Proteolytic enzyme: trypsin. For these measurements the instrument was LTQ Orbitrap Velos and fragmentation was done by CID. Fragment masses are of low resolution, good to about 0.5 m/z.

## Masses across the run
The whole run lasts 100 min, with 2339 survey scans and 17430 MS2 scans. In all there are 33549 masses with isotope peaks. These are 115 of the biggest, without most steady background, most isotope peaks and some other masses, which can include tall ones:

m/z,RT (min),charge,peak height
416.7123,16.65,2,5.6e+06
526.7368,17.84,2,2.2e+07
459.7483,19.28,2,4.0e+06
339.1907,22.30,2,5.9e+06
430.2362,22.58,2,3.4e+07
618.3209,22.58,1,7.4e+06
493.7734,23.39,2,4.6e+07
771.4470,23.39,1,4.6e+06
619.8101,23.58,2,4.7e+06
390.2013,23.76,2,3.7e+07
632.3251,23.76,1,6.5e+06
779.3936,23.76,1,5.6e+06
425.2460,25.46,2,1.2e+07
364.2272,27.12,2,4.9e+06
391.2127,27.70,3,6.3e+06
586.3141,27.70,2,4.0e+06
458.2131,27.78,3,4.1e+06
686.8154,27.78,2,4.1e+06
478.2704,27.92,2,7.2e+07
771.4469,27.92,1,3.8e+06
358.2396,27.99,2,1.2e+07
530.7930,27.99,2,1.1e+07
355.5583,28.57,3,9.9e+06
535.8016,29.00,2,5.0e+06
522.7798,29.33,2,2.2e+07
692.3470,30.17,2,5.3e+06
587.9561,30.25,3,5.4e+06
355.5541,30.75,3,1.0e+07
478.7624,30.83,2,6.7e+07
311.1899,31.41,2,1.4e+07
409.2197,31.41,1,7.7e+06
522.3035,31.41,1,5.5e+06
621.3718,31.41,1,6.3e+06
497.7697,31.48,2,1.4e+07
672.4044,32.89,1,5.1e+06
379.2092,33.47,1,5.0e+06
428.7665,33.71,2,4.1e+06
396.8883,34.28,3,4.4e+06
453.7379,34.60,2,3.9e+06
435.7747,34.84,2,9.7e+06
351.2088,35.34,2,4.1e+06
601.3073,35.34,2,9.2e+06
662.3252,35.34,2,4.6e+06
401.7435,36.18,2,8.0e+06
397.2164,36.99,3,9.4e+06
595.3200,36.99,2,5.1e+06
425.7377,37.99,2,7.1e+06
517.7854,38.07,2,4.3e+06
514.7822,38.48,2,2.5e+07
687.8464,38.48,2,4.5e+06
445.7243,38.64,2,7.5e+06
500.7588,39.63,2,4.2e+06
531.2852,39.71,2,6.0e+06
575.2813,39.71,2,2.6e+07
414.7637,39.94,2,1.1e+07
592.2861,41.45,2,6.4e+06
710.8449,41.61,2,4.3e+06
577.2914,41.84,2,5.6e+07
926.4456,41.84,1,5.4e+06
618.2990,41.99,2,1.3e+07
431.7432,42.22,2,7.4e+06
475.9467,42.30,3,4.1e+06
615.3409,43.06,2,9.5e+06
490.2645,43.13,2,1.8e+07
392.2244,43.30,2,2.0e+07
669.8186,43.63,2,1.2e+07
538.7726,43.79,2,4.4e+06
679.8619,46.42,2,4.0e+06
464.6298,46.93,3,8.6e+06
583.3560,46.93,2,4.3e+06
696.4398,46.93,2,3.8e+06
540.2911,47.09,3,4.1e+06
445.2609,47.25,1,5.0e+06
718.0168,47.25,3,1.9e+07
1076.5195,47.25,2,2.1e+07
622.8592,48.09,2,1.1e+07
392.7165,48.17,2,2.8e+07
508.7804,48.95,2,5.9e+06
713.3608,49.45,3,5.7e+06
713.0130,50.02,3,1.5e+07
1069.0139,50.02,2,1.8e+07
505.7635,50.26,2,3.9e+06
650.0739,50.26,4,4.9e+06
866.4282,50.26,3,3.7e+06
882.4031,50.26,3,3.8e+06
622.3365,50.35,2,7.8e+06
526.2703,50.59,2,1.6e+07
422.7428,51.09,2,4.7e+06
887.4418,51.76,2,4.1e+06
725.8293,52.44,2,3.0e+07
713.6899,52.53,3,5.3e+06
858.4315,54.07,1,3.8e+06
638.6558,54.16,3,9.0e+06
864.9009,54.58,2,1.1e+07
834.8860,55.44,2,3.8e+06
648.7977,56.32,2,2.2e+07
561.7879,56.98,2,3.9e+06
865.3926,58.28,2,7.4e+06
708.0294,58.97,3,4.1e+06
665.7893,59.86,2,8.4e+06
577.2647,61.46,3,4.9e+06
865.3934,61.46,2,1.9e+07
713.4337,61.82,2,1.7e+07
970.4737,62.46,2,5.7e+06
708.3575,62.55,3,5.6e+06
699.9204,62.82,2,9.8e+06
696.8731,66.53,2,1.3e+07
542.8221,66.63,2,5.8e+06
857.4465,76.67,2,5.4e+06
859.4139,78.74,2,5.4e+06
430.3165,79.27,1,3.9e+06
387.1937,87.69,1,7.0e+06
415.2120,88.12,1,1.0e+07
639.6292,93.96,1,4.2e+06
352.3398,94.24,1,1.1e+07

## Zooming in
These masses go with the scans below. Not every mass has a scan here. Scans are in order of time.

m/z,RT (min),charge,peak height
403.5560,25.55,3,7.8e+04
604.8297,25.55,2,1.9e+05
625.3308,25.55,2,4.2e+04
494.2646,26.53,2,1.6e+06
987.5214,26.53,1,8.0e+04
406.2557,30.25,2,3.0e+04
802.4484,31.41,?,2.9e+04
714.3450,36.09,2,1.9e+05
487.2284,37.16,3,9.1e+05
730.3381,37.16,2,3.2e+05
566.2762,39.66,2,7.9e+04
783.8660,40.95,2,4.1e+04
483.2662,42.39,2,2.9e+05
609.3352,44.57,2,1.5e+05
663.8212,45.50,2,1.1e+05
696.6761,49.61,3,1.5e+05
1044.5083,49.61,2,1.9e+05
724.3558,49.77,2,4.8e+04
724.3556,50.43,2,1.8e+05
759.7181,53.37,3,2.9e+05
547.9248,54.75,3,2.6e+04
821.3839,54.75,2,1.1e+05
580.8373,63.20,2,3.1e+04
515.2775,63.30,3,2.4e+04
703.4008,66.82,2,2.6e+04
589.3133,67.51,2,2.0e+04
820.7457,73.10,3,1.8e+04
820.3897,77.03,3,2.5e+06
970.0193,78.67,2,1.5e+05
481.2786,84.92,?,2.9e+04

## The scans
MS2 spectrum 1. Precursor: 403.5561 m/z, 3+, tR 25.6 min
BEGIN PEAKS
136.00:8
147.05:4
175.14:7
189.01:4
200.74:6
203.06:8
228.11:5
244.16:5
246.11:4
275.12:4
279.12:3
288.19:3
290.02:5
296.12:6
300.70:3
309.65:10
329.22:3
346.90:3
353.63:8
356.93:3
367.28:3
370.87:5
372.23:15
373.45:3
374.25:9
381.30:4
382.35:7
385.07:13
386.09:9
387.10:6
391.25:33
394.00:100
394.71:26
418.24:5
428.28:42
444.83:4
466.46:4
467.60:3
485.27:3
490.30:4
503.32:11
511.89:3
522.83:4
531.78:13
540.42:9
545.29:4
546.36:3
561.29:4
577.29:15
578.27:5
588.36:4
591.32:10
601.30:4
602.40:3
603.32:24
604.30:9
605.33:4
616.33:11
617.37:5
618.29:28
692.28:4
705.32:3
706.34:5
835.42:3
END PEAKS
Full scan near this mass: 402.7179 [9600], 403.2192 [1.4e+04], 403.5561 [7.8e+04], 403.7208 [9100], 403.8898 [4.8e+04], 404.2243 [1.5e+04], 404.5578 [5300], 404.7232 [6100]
Candidates:
1) M[Oxidation]TKLTDEVKK (0.99)
Ion assignments: {"y1": 147.05, "y2": 275.12, "y3": 374.25, "y4": 503.32, "y5": 618.29, "y5(2+)": 309.65, "b4": 490.30, "b5": 591.32, "b6": 706.34, "b6(2+)": 353.63, "b7": 835.42, "b7(2+)": 418.24, "y4-H2O": 485.27, "b9(2+) or y9(2+)": 531.78}

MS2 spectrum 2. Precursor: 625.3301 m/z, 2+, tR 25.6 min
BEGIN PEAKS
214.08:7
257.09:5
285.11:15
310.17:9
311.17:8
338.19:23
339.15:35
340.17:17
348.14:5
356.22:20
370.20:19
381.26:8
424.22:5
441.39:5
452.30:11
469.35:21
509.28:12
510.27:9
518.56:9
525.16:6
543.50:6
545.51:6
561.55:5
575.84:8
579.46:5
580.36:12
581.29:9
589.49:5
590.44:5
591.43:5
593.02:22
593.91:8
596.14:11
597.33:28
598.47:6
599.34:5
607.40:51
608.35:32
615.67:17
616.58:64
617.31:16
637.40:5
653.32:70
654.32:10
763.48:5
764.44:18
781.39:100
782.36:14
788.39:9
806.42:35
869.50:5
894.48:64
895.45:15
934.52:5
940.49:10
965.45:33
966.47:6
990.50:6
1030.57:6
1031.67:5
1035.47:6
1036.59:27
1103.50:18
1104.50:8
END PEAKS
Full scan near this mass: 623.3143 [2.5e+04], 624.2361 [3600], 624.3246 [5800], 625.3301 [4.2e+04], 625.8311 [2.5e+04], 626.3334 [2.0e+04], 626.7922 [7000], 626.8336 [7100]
Candidates:
1) VNAAIQGSQAYK (0.99)
Ion assignments: {"y2": 310.17, "y3": 381.26, "y4": 509.28, "y6": 653.32, "y7": 781.39, "y8": 894.48, "y9": 965.45, "y10": 1036.59, "y11(2+)": 575.84, "b2": 214.08, "b3": 285.11, "b4": 356.22, "b5": 469.35, "b6": 597.33, "b9": 869.50, "b10": 940.49, "b11": 1103.50, "y7-H2O": 763.48, "y7-NH3": 764.44, "b4-H2O": 338.19, "b4-NH3": 339.15, "b5-NH3": 452.30, "b6-NH3": 580.36, "b7-NH3": 637.40, "a3": 257.09, "a5": 441.39, "parent-H2O(2+)": 616.58, "b6 13C": 598.47, "y7 13C": 782.36, "y8 13C": 895.45, "y9 13C": 966.47, "b11 13C": 1104.50}

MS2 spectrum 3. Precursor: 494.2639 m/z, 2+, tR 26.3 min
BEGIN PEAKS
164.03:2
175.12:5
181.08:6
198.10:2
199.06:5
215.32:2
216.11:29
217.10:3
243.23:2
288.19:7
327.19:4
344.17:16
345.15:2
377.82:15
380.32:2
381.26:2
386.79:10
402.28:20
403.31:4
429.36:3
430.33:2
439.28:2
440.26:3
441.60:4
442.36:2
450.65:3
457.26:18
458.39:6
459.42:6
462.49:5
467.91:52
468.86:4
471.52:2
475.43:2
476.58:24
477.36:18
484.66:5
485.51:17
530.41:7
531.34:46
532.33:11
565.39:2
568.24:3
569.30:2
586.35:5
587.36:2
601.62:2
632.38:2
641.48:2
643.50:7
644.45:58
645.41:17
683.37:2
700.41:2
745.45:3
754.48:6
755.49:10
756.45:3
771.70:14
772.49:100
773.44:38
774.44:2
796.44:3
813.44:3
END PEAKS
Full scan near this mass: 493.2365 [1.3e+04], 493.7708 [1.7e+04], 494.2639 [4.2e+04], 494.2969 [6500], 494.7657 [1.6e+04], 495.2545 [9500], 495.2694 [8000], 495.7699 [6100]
Candidates:
1) SQQLQ[Deamidated]NLR (0.98)
Ion assignments: {"y1": 175.12, "y2": 288.19, "y3": 402.28, "y4": 531.34, "y5": 644.45, "y6": 772.49, "y6(2+)": 386.79, "b2": 216.11, "b3": 344.17, "b4": 457.26, "b5": 586.35, "b6": 700.41, "b7": 813.44, "y6-H2O": 754.48, "y6-NH3": 755.49, "b2-H2O": 198.10, "b2-NH3": 199.06, "b3-NH3": 327.19, "b4-H2O": 439.28, "b4-NH3": 440.26, "b5-H2O": 568.24, "b7-NH3": 796.44, "parent-H2O(2+)": 485.51, "y3 13C": 403.31, "b4 13C": 458.39, "y4 13C": 532.33, "b5 13C": 587.36, "y5 13C": 645.41, "y6-NH3 13C": 756.45, "y6 13C": 773.44}

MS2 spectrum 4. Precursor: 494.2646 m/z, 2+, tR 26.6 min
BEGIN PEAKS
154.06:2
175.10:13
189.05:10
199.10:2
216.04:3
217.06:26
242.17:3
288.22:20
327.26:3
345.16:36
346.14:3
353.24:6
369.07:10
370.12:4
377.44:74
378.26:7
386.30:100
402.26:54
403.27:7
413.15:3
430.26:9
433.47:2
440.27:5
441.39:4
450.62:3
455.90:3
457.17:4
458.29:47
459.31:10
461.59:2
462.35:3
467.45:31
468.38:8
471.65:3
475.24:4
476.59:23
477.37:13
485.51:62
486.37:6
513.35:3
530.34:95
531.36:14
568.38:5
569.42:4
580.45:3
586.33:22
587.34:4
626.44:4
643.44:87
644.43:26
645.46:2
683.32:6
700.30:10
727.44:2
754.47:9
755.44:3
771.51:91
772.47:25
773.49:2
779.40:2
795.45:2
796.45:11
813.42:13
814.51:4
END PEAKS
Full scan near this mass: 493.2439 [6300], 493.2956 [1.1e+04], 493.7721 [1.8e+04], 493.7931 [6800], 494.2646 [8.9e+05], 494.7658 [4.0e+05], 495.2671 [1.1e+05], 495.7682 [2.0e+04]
The same precursor as scan 3 and at about the same time. A modification may sit on another residue here, which would move the fragments between the two sites. Shared peaks include that scan's b5, b6, b7, y1, y2, y3 and y6(2+).
Candidates:
1) SQ[Deamidated]QLQNLR (0.95)
Ion assignments: {"y1": 175.10, "y2": 288.22, "y3": 402.26, "y4": 530.34, "y5": 643.44, "y6": 771.51, "y6(2+)": 386.30, "b2": 217.06, "b3": 345.16, "b4": 458.29, "b5": 586.33, "b6": 700.30, "b7": 813.42, "y4-NH3": 513.35, "y5-NH3": 626.44, "y6-NH3": 754.47, "b2-H2O": 199.10, "b3-H2O": 327.26, "b4-H2O": 440.27, "b5-H2O": 568.38, "b6-NH3": 683.32, "b7-H2O": 795.45, "b7-NH3": 796.45, "a2": 189.05, "a4": 430.26, "parent-H2O(2+)": 485.51, "y3 13C": 403.27, "b4 13C": 459.31, "y4 13C": 531.36, "b5 13C": 587.34, "y5 13C": 644.43, "y6-NH3 13C": 755.44, "y6 13C": 772.47, "b7 13C": 814.51}

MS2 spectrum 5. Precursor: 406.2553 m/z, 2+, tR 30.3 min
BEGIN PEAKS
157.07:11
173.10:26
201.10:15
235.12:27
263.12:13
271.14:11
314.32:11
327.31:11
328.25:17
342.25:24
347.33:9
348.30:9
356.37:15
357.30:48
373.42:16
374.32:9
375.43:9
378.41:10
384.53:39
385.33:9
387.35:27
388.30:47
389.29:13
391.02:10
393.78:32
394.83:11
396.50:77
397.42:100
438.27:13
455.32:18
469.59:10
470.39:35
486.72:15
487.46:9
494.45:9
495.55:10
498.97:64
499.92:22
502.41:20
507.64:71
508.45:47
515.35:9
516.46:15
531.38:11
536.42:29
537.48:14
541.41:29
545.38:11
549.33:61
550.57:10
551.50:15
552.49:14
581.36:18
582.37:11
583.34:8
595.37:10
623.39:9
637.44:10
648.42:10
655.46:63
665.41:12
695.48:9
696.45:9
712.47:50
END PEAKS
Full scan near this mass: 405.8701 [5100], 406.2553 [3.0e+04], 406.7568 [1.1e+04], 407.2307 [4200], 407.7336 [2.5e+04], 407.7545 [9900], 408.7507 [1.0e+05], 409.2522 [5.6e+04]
Candidates:
1) VGNALPLK (0.99)
Ion assignments: {"y3": 357.30, "y4": 470.39, "y5": 541.41, "y6": 655.46, "y7": 712.47, "b2": 157.07, "b3": 271.14, "b4": 342.25, "b5": 455.32, "b7": 665.41, "y7-NH3": 695.48, "b5-NH3": 438.27, "b7-NH3": 648.42, "parent-H2O(2+)": 397.42}

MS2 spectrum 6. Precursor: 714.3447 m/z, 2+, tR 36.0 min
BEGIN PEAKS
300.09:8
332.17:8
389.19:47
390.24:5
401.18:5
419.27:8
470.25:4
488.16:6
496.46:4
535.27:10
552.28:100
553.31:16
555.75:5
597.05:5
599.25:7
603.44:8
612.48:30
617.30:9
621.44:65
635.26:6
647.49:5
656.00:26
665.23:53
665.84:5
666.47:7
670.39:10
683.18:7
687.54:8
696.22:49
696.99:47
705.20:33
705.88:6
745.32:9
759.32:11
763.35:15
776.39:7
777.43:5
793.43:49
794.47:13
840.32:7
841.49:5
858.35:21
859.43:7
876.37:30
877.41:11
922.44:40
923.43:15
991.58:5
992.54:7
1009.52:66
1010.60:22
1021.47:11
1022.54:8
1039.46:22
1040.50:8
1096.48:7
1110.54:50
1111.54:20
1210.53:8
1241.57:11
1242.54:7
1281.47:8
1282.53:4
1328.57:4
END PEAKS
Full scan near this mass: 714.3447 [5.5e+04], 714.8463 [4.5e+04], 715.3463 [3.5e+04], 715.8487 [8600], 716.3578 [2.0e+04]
Candidates:
1) VSMTSEQIYGNAK (0.99)
Ion assignments: {"y3": 332.17, "y4": 389.19, "y5": 552.28, "y6": 665.23, "y7": 793.43, "y8": 922.44, "y9": 1009.52, "y10": 1110.54, "y10(2+)": 555.75, "y11": 1241.57, "y11(2+)": 621.44, "y12": 1328.57, "b4": 419.27, "b6": 635.26, "b7": 763.35, "b8": 876.37, "b9": 1039.46, "b10": 1096.48, "b11": 1210.53, "b12": 1281.47, "y5-NH3": 535.27, "y7-NH3": 776.39, "y9-H2O": 991.58, "y9-NH3": 992.54, "y11-H2O(2+)": 612.48, "y12-H2O(2+)": 656.00, "b3-H2O": 300.09, "b4-H2O": 401.18, "b5-H2O": 488.16, "b6-H2O": 617.30, "b7-H2O": 745.32, "b8-H2O": 858.35, "b9-H2O": 1021.47, "parent-H2O(2+)": 705.20, "y4 13C": 390.24, "y5 13C": 553.31, "y7 13C": 794.47, "b8 13C": 877.41, "y8 13C": 923.43, "y9 13C": 1010.60, "b9 13C": 1040.50, "y10 13C": 1111.54, "y11 13C": 1242.54, "b12 13C": 1282.53}

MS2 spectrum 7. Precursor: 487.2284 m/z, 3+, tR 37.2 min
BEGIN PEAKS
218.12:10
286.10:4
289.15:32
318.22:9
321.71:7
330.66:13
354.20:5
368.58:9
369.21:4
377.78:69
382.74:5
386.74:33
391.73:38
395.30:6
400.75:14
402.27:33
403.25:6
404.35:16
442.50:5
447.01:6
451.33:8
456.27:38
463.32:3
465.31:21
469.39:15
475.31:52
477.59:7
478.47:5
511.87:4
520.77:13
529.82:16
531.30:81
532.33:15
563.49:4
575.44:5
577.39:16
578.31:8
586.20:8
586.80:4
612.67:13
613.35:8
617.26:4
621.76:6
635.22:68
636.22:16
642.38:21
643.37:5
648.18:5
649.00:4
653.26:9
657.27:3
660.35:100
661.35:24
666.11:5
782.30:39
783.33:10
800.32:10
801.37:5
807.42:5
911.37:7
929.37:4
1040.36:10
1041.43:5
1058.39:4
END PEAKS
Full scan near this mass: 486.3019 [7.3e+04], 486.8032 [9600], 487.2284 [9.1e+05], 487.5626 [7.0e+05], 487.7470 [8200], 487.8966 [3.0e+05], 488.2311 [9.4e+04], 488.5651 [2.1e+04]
Candidates:
1) EAHEEGFEEIAAK (0.99)
Ion assignments: {"y2": 218.12, "y3": 289.15, "y4": 402.27, "y5": 531.30, "y6": 660.35, "y6(2+)": 330.66, "y7": 807.42, "y7(2+)": 404.35, "b6": 653.26, "b7": 800.32, "b7(2+)": 400.75, "b8": 929.37, "b8(2+)": 465.31, "b9": 1058.39, "b9(2+)": 529.82, "b10(2+)": 586.20, "y6-H2O": 642.38, "y6-H2O(2+)": 321.71, "y7-H2O(2+)": 395.30, "b6-H2O": 635.22, "b6-H2O(2+)": 318.22, "b7-H2O": 782.30, "b7-H2O(2+)": 391.73, "b8-H2O": 911.37, "b8-H2O(2+)": 456.27, "b9-H2O": 1040.36, "b9-H2O(2+)": 520.77, "b10-H2O(2+)": 577.39, "b11-H2O(2+)": 612.67, "y4 13C": 403.25, "y5 13C": 532.33, "b6-H2O 13C": 636.22, "y6 13C": 661.35, "b7-H2O 13C": 783.33, "b7 13C": 801.37, "b9-H2O 13C": 1041.43}

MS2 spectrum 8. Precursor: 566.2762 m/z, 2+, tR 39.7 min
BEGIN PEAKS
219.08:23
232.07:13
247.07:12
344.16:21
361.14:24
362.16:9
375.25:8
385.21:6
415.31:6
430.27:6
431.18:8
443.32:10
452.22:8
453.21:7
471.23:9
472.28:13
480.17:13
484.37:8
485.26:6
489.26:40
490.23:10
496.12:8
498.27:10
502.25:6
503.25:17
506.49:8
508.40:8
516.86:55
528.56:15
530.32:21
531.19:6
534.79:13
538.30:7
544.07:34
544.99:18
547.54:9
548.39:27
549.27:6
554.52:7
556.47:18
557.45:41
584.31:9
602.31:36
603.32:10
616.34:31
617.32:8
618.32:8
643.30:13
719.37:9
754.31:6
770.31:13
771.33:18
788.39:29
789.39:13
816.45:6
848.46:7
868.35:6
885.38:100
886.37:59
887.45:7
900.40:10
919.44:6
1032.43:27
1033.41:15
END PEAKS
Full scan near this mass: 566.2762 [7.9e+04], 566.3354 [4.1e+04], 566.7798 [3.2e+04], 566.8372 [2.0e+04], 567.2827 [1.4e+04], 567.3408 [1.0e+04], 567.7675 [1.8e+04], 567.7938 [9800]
Candidates: unidentified

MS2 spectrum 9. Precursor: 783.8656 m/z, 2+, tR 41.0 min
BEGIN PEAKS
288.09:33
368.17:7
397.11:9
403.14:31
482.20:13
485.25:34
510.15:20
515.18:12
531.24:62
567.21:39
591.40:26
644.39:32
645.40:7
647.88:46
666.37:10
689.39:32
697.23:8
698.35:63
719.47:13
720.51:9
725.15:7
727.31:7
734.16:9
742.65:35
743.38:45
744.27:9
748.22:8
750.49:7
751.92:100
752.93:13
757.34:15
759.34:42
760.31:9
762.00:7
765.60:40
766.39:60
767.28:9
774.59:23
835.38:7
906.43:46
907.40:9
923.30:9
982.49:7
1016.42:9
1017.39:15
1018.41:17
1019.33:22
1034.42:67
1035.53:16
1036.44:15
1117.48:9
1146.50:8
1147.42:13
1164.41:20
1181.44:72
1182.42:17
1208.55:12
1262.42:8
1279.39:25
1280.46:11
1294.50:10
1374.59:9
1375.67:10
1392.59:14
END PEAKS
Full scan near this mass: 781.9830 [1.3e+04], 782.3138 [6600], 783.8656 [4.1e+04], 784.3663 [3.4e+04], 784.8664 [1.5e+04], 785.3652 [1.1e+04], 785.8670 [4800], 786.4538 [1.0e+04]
Candidates:
1) GNTLM[Oxidation]QM[Oxidation]DIQDLR (0.99)
Ion assignments: {"y2": 288.09, "y3": 403.14, "y4": 531.24, "y5": 644.39, "y6": 759.34, "y7": 906.43, "y8": 1034.42, "y9": 1181.44, "y9(2+)": 591.40, "y10": 1294.50, "y10(2+)": 647.88, "y11(2+)": 698.35, "b8": 923.30, "b10": 1164.41, "b11": 1279.39, "b12": 1392.59, "y8-H2O": 1016.42, "y8-NH3": 1017.39, "b4-H2O": 368.17, "b5-H2O": 515.18, "b9-H2O": 1018.41, "b9-NH3": 1019.33, "b10-H2O": 1146.50, "b10-NH3": 1147.42, "b11-NH3": 1262.42, "b12-H2O": 1374.59, "parent-H2O(2+)": 774.59, "y5 13C": 645.40, "y6 13C": 760.31, "y7 13C": 907.40, "y8 13C": 1035.53, "y9 13C": 1182.42, "b11 13C": 1280.46}

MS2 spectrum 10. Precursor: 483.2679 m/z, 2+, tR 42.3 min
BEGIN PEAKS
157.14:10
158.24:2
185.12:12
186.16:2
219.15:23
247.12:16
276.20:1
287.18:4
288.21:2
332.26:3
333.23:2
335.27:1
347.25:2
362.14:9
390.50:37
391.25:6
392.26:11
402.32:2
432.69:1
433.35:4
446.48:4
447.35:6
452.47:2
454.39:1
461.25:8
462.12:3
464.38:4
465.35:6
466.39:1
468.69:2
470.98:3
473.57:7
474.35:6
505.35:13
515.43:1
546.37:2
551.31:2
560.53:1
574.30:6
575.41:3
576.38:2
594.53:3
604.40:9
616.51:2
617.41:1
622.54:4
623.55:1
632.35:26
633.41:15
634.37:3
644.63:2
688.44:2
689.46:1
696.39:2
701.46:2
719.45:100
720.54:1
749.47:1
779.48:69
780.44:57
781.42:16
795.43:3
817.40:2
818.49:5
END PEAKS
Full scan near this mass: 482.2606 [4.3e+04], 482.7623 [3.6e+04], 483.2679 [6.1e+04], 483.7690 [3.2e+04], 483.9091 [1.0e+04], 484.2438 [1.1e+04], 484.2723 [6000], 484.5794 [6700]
Candidates:
1) FVDVIGTSK (0.99)
Ion assignments: {"y4": 392.26, "y5": 505.35, "y6": 604.40, "y7": 719.45, "y8": 818.49, "b2": 247.12, "b3": 362.14, "b4": 461.25, "b5": 574.30, "y7-H2O": 701.46, "a2": 219.15, "a4": 433.35, "a5": 546.37, "b4 13C": 462.12, "y7 13C": 720.54}

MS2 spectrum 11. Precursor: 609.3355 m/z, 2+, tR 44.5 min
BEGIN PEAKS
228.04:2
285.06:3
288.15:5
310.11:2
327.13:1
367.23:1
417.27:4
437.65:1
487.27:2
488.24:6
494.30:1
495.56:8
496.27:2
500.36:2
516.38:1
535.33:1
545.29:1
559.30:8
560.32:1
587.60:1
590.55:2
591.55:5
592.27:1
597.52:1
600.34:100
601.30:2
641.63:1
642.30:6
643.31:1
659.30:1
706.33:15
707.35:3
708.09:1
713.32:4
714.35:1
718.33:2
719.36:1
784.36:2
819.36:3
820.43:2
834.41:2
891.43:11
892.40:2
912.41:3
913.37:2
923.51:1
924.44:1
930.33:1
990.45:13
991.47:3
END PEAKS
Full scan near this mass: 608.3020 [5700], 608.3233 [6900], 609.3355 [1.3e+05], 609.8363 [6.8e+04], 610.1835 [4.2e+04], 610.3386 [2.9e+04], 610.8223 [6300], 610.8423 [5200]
Candidates:
1) QVVGQFAAEIR (0.99)
Ion assignments: {"y2": 288.15, "y3": 417.27, "y4": 488.24, "y5": 559.30, "y6": 706.33, "y8": 891.43, "y9": 990.45, "b6-NH3": 642.30, "b7-NH3": 713.32, "b9-H2O": 912.41, "parent-H2O(2+)": 600.34, "y5 13C": 560.32, "b6-NH3 13C": 643.31, "y6 13C": 707.35, "b7-NH3 13C": 714.35, "y8 13C": 892.40, "y9 13C": 991.47}

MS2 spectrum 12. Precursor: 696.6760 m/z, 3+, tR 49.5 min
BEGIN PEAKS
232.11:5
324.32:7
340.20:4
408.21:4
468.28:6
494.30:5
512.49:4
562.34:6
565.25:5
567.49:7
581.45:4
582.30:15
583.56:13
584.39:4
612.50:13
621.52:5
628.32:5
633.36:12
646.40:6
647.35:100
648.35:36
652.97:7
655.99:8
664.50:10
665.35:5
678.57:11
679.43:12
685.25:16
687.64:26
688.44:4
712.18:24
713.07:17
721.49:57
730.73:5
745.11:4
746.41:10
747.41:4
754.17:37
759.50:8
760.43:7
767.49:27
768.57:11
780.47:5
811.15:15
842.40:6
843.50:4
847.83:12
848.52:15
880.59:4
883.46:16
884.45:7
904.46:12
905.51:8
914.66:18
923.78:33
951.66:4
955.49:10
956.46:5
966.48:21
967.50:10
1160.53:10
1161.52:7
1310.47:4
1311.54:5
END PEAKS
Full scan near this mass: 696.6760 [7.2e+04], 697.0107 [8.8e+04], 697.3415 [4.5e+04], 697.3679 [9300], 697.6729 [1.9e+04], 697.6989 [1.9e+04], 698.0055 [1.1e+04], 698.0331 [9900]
Candidates:
1) GGQPQNPYITQGSIPRPDY (0.99)
Ion assignments: {"y5": 647.35, "y5(2+)": 324.32, "y8": 904.46, "y10(2+)": 567.49, "y13(2+)": 754.17, "y14(2+)": 811.15, "y16(2+)": 923.78, "b4": 340.20, "b5": 468.28, "b6": 582.30, "b7": 679.43, "b8": 842.40, "b9": 955.49, "b12(2+)": 621.52, "b14(2+)": 721.49, "b16(2+)": 847.83, "y16-H2O(2+)": 914.66, "b6-NH3": 565.25, "b12-H2O(2+)": 612.50, "b13-H2O(2+)": 655.99, "y5 13C": 648.35, "b8 13C": 843.50, "y8 13C": 905.51, "b9 13C": 956.46}

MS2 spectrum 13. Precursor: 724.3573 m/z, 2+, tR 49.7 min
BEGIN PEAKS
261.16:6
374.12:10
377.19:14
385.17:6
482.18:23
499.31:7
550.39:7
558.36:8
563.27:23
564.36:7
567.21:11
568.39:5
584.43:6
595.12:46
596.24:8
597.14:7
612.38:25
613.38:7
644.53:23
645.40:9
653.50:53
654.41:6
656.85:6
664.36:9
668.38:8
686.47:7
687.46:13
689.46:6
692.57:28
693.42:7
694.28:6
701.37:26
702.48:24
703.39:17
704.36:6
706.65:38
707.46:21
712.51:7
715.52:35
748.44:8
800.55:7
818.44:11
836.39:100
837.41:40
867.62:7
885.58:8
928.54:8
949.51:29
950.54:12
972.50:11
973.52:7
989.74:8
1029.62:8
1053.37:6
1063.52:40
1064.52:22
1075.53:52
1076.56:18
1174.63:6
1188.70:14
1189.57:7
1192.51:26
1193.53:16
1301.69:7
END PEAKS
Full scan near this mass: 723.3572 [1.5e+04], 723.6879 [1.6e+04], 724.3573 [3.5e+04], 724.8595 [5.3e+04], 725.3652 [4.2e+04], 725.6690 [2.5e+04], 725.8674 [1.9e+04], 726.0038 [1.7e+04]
Candidates:
1) AAIENLN[Deamidated]GTWTEK (0.98)
Ion assignments: {"y3": 377.19, "y4": 563.27, "y5": 664.36, "y7": 836.39, "y8": 949.51, "y9": 1063.52, "y10": 1192.51, "y11(2+)": 653.50, "b4": 385.17, "b5": 499.31, "b6": 612.38, "b9": 885.58, "b12": 1301.69, "y7-H2O": 818.44, "y10-H2O": 1174.63, "y11-H2O(2+)": 644.53, "b5-NH3": 482.18, "a6": 584.43, "parent-H2O(2+)": 715.52, "y4 13C": 564.36, "b6 13C": 613.38, "y7 13C": 837.41, "y8 13C": 950.54, "y9 13C": 1064.52, "y10 13C": 1193.53}

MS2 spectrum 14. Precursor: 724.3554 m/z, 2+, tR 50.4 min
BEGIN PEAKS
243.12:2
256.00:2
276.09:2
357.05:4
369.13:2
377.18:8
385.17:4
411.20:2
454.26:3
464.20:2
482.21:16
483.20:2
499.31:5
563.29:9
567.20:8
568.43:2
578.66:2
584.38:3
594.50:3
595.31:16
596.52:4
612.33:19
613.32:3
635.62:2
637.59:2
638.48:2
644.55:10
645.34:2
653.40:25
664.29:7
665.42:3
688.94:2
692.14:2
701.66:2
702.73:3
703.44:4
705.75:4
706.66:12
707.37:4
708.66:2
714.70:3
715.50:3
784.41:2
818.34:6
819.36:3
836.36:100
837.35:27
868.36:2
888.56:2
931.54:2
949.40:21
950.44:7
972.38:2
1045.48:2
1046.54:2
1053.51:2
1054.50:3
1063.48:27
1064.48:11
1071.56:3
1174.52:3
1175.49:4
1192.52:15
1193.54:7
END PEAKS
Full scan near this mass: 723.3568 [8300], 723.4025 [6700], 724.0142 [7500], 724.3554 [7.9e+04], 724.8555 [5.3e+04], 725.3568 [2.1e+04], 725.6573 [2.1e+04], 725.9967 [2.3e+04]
Same precursor as scan 13. Recurring here: scan 13's y3, y4, y5, y7, y8, y9, y10 and y11(2+).
Candidates:
1) AAIENLN[Deamidated]GTWTEK (0.95)
Ion assignments: {"y2": 276.09, "y3": 377.18, "y4": 563.29, "y5": 664.29, "y7": 836.36, "y8": 949.40, "y9": 1063.48, "y10": 1192.52, "y11(2+)": 653.40, "y12(2+)": 688.94, "b3": 256.00, "b4": 385.17, "b5": 499.31, "b6": 612.33, "b8": 784.41, "b10": 1071.56, "y7-H2O": 818.34, "y9-H2O": 1045.48, "y9-NH3": 1046.54, "y10-H2O": 1174.52, "y10-NH3": 1175.49, "y11-H2O(2+)": 644.55, "b5-NH3": 482.21, "b6-NH3": 595.31, "b9-NH3": 868.36, "b10-H2O": 1053.51, "b10-NH3": 1054.50, "b5-NH3 13C": 483.20, "b6 13C": 613.32, "y5 13C": 665.42, "y7 13C": 837.35, "y8 13C": 950.44, "y9 13C": 1064.48, "y10 13C": 1193.54}

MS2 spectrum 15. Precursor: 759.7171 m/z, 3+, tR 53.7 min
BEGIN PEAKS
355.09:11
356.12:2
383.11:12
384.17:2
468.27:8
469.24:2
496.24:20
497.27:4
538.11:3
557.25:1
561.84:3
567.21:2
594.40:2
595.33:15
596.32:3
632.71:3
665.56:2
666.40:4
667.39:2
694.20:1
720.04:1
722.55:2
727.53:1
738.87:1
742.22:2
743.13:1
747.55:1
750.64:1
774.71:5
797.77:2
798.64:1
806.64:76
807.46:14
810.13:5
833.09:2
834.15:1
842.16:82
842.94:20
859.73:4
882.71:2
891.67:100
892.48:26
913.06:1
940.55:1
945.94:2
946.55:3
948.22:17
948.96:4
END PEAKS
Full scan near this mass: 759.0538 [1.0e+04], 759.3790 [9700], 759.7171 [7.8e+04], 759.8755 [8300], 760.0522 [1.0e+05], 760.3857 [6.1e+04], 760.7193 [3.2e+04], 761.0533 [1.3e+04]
Candidates: not identified

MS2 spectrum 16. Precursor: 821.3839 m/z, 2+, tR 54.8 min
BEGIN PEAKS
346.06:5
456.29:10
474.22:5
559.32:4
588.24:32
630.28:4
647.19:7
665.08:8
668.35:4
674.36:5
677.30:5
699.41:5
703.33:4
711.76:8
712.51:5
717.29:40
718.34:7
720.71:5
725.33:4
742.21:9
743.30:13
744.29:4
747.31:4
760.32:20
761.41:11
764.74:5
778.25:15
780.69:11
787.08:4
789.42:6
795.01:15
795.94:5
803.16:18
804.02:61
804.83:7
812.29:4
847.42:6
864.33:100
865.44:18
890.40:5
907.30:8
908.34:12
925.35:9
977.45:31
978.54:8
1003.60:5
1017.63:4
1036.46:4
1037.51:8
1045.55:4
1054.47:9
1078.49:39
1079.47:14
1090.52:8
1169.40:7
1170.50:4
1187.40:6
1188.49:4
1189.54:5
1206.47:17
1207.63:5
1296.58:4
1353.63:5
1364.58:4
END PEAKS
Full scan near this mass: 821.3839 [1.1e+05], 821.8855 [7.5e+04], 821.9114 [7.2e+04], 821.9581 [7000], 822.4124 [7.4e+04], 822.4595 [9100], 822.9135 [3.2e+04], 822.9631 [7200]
Candidates:
1) SNSFQTLFENQNGR (0.99)
Ion assignments: {"y3": 346.06, "y4": 474.22, "y5": 588.24, "y6": 717.29, "y7": 864.33, "y8": 977.45, "y9": 1078.49, "y10": 1206.47, "y11": 1353.63, "y11(2+)": 677.30, "b7": 778.25, "b8": 925.35, "b9": 1054.47, "b11": 1296.58, "y4-H2O": 456.29, "y7-NH3": 847.42, "y10-NH3": 1189.54, "b6-H2O": 647.19, "b7-H2O": 760.32, "b8-H2O": 907.30, "b8-NH3": 908.34, "b9-H2O": 1036.46, "b9-NH3": 1037.51, "parent-H2O(2+)": 812.29, "y6 13C": 718.34, "b7-H2O 13C": 761.41, "y7 13C": 865.44, "y8 13C": 978.54, "y9 13C": 1079.47, "y10 13C": 1207.63}

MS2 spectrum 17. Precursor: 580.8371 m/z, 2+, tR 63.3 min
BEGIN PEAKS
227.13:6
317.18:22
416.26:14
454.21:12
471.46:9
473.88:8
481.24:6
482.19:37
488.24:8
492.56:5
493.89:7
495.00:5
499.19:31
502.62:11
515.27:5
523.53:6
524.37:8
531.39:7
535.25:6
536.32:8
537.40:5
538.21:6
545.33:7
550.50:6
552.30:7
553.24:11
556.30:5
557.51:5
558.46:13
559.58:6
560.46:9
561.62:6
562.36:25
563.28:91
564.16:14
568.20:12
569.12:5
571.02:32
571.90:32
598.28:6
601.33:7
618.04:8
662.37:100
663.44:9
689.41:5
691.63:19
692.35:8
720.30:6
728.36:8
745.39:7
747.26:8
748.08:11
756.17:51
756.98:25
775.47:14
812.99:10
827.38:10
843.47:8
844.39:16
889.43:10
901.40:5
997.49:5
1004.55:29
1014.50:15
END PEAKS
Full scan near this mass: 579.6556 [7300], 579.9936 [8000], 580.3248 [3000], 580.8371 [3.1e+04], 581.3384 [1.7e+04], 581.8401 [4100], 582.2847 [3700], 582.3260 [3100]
Candidates:
1) GVDNLVFVGIK (0.99)
Ion assignments: {"y3": 317.18, "y4": 416.26, "y5": 563.28, "y6": 662.37, "y7": 775.47, "y8": 889.43, "y9": 1004.55, "y10(2+)": 552.30, "b5": 499.19, "b6": 598.28, "b7": 745.39, "b8": 844.39, "b9": 901.40, "b10": 1014.50, "y5-H2O": 545.33, "b5-H2O": 481.24, "b5-NH3": 482.19, "b7-NH3": 728.36, "b8-NH3": 827.38, "b10-NH3": 997.49, "y5 13C": 564.16, "y6 13C": 663.44}

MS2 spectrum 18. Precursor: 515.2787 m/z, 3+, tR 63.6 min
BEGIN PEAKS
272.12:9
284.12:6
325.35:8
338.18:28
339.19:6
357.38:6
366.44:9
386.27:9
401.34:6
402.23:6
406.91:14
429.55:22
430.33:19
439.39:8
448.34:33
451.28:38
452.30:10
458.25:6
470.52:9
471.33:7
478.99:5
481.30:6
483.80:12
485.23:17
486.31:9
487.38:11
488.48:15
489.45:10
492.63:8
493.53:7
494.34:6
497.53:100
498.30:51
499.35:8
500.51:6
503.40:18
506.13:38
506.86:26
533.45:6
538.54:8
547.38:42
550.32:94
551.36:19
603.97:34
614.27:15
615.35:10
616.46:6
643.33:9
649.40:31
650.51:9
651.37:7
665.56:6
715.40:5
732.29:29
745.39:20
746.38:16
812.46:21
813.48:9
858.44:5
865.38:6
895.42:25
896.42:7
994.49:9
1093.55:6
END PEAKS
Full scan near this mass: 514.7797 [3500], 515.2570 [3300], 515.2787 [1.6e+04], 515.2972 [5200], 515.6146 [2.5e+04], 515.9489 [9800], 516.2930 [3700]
Candidates:
1) QFGLSAQYVVLYR (0.99)
Ion assignments: {"y2": 338.18, "y3": 451.28, "y4": 550.32, "y5": 649.40, "y5(2+)": 325.35, "y6": 812.46, "y6(2+)": 406.91, "y8(2+)": 506.13, "b7": 732.29, "b8": 895.42, "b8(2+)": 448.34, "b9": 994.49, "b10": 1093.55, "b10(2+)": 547.38, "b11(2+)": 603.97, "b7-NH3": 715.40, "b8-H2O(2+)": 439.39, "y3 13C": 452.30, "y4 13C": 551.36, "y5 13C": 650.51, "y6 13C": 813.48, "b8 13C": 896.42}

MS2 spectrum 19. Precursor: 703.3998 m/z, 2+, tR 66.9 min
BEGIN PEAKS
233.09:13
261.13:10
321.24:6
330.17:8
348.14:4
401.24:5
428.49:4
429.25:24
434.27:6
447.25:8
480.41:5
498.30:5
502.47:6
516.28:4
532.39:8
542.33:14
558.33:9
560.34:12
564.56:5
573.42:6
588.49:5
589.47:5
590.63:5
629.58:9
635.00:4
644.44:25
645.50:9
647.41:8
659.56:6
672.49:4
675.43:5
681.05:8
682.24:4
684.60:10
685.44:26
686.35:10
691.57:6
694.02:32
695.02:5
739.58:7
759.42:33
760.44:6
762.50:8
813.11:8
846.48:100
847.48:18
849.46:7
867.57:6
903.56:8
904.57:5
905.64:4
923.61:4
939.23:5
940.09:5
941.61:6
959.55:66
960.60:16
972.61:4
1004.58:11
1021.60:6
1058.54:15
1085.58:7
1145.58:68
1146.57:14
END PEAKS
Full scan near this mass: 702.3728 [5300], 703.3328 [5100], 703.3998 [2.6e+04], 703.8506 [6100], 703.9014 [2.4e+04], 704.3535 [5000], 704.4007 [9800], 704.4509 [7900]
Candidates:
1) FISVLSDPILSSK (0.99)
Ion assignments: {"y3": 321.24, "y4": 434.27, "y6": 644.44, "y7": 759.42, "y8": 846.48, "y9": 959.55, "y9(2+)": 480.41, "y10": 1058.54, "y11": 1145.58, "y11(2+)": 573.42, "b2": 261.13, "b3": 348.14, "b4": 447.25, "b5": 560.34, "b6": 647.41, "b7": 762.50, "b9": 972.61, "b10": 1085.58, "y9-H2O": 941.61, "b3-H2O": 330.17, "b4-H2O": 429.25, "b5-H2O": 542.33, "a2": 233.09, "a5": 532.39, "parent-H2O(2+)": 694.02, "y6 13C": 645.50, "y7 13C": 760.44, "y8 13C": 847.48, "y9 13C": 960.60, "y11 13C": 1146.57}

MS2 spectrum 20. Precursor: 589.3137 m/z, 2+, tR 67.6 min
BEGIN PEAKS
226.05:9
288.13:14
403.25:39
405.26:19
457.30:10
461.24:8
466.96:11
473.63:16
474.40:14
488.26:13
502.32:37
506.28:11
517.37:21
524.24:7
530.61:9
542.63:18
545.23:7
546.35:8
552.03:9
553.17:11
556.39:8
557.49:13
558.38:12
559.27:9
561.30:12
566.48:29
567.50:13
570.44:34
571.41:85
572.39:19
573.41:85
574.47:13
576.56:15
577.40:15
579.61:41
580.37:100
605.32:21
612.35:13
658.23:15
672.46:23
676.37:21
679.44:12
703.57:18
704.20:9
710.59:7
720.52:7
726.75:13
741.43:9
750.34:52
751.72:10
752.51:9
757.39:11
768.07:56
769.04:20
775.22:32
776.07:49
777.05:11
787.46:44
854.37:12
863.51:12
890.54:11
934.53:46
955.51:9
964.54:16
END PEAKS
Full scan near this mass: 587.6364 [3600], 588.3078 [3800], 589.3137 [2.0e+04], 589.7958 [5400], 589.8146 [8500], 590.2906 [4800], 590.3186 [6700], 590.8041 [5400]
Candidates:
1) GSVFDVAVDLR (0.99)
Ion assignments: {"y2": 288.13, "y3": 403.25, "y4": 502.32, "y5": 573.41, "y6": 672.46, "y7": 787.46, "y8": 934.53, "y9(2+)": 517.37, "b5": 506.28, "b6": 605.32, "b7": 676.37, "b9": 890.54, "b3-H2O": 226.05, "b5-H2O": 488.26, "b8-H2O": 757.39, "parent-H2O(2+)": 580.37, "y5 13C": 574.47}

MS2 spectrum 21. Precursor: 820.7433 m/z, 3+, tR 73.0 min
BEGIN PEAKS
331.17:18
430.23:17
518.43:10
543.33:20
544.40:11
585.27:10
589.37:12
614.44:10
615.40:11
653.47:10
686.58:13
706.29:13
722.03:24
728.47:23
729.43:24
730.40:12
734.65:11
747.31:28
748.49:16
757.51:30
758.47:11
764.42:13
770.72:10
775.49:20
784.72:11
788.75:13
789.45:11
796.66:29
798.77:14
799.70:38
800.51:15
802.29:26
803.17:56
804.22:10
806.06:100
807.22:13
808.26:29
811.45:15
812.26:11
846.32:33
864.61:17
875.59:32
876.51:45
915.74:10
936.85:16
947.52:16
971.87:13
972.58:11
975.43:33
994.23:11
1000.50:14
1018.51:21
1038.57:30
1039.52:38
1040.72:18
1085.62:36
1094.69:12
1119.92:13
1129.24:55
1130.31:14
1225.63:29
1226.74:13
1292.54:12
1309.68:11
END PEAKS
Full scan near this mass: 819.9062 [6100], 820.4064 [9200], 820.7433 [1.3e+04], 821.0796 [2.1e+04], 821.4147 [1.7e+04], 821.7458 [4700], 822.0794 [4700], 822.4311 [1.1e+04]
Candidates: none found

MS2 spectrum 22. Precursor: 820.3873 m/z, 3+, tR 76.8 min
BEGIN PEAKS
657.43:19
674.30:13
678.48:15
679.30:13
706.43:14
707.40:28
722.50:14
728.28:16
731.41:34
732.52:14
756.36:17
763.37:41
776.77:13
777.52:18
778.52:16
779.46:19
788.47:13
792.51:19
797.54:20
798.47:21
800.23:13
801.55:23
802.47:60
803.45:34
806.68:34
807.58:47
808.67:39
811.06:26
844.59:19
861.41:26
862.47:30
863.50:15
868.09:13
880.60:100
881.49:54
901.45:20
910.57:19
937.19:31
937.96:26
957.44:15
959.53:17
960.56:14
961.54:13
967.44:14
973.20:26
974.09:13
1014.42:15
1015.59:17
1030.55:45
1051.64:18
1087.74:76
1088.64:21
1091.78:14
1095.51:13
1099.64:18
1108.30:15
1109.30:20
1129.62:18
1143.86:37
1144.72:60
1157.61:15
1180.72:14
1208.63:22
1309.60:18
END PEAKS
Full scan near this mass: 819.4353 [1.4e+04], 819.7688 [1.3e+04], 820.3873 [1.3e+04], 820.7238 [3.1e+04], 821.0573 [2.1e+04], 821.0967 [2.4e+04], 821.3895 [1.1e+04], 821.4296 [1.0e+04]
Candidates: no confident match

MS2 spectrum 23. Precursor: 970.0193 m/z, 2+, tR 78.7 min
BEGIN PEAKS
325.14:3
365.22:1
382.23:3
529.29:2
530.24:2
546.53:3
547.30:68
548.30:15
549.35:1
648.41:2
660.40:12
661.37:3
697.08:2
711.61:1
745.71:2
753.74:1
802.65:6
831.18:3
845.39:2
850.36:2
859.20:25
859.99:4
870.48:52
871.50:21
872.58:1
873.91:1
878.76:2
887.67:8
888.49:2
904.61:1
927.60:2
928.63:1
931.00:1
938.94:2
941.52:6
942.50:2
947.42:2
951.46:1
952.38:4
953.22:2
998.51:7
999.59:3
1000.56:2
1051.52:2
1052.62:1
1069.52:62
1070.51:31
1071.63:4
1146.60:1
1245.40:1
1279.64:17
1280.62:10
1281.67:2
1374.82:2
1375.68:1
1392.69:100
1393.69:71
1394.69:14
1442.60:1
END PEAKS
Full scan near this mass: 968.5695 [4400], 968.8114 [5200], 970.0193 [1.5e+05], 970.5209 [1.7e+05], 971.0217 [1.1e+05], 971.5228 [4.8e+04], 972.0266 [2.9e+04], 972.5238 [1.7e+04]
Candidates:
1) FVDVIHTDAAPIIPNLGF (0.99)
Ion assignments: {"y5": 547.30, "y6": 660.40, "y8": 870.48, "y9": 941.52, "b9": 998.51, "b10": 1069.52, "b12": 1279.64, "b13": 1392.69, "b16(2+)": 859.20, "y5-H2O": 529.29, "b10-H2O": 1051.52, "b13-H2O": 1374.82, "b17(2+) or y17-H2O(2+)": 887.67, "y5 13C": 548.30, "y6 13C": 661.37, "y8 13C": 871.50, "y9 13C": 942.50, "b9 13C": 999.59, "b10-H2O 13C": 1052.62, "b10 13C": 1070.51, "b12 13C": 1280.62, "b13-H2O 13C": 1375.68, "b13 13C": 1393.69}

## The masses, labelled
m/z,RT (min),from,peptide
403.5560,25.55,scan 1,M[Oxidation]TKLTDEVKK
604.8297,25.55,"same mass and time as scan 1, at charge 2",M[Oxidation]TKLTDEVKK
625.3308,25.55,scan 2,VNAAIQGSQAYK
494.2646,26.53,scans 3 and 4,SQQLQ[Deamidated]NLR
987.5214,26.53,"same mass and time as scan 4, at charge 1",SQ[Deamidated]QLQNLR
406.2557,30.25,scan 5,VGNALPLK
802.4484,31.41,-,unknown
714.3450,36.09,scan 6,VSMTSEQIYGNAK
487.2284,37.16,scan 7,EAHEEGFEEIAAK
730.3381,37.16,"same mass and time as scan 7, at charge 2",EAHEEGFEEIAAK
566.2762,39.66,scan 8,unknown
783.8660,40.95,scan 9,GNTLM[Oxidation]QM[Oxidation]DIQDLR
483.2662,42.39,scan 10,FVDVIGTSK
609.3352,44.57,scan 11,QVVGQFAAEIR
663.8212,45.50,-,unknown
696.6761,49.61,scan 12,GGQPQNPYITQGSIPRPDY
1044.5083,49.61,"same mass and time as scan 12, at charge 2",GGQPQNPYITQGSIPRPDY
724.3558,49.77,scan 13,AAIENLN[Deamidated]GTWTEK
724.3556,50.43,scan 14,AAIENLN[Deamidated]GTWTEK
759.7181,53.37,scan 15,unknown
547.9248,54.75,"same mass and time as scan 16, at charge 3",SNSFQTLFENQNGR
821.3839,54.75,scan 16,SNSFQTLFENQNGR
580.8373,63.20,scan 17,GVDNLVFVGIK
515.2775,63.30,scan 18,QFGLSAQYVVLYR
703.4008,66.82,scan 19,FISVLSDPILSSK
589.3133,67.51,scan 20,GSVFDVAVDLR
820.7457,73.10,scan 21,unknown
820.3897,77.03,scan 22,unknown
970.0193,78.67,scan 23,FVDVIHTDAAPIIPNLGF
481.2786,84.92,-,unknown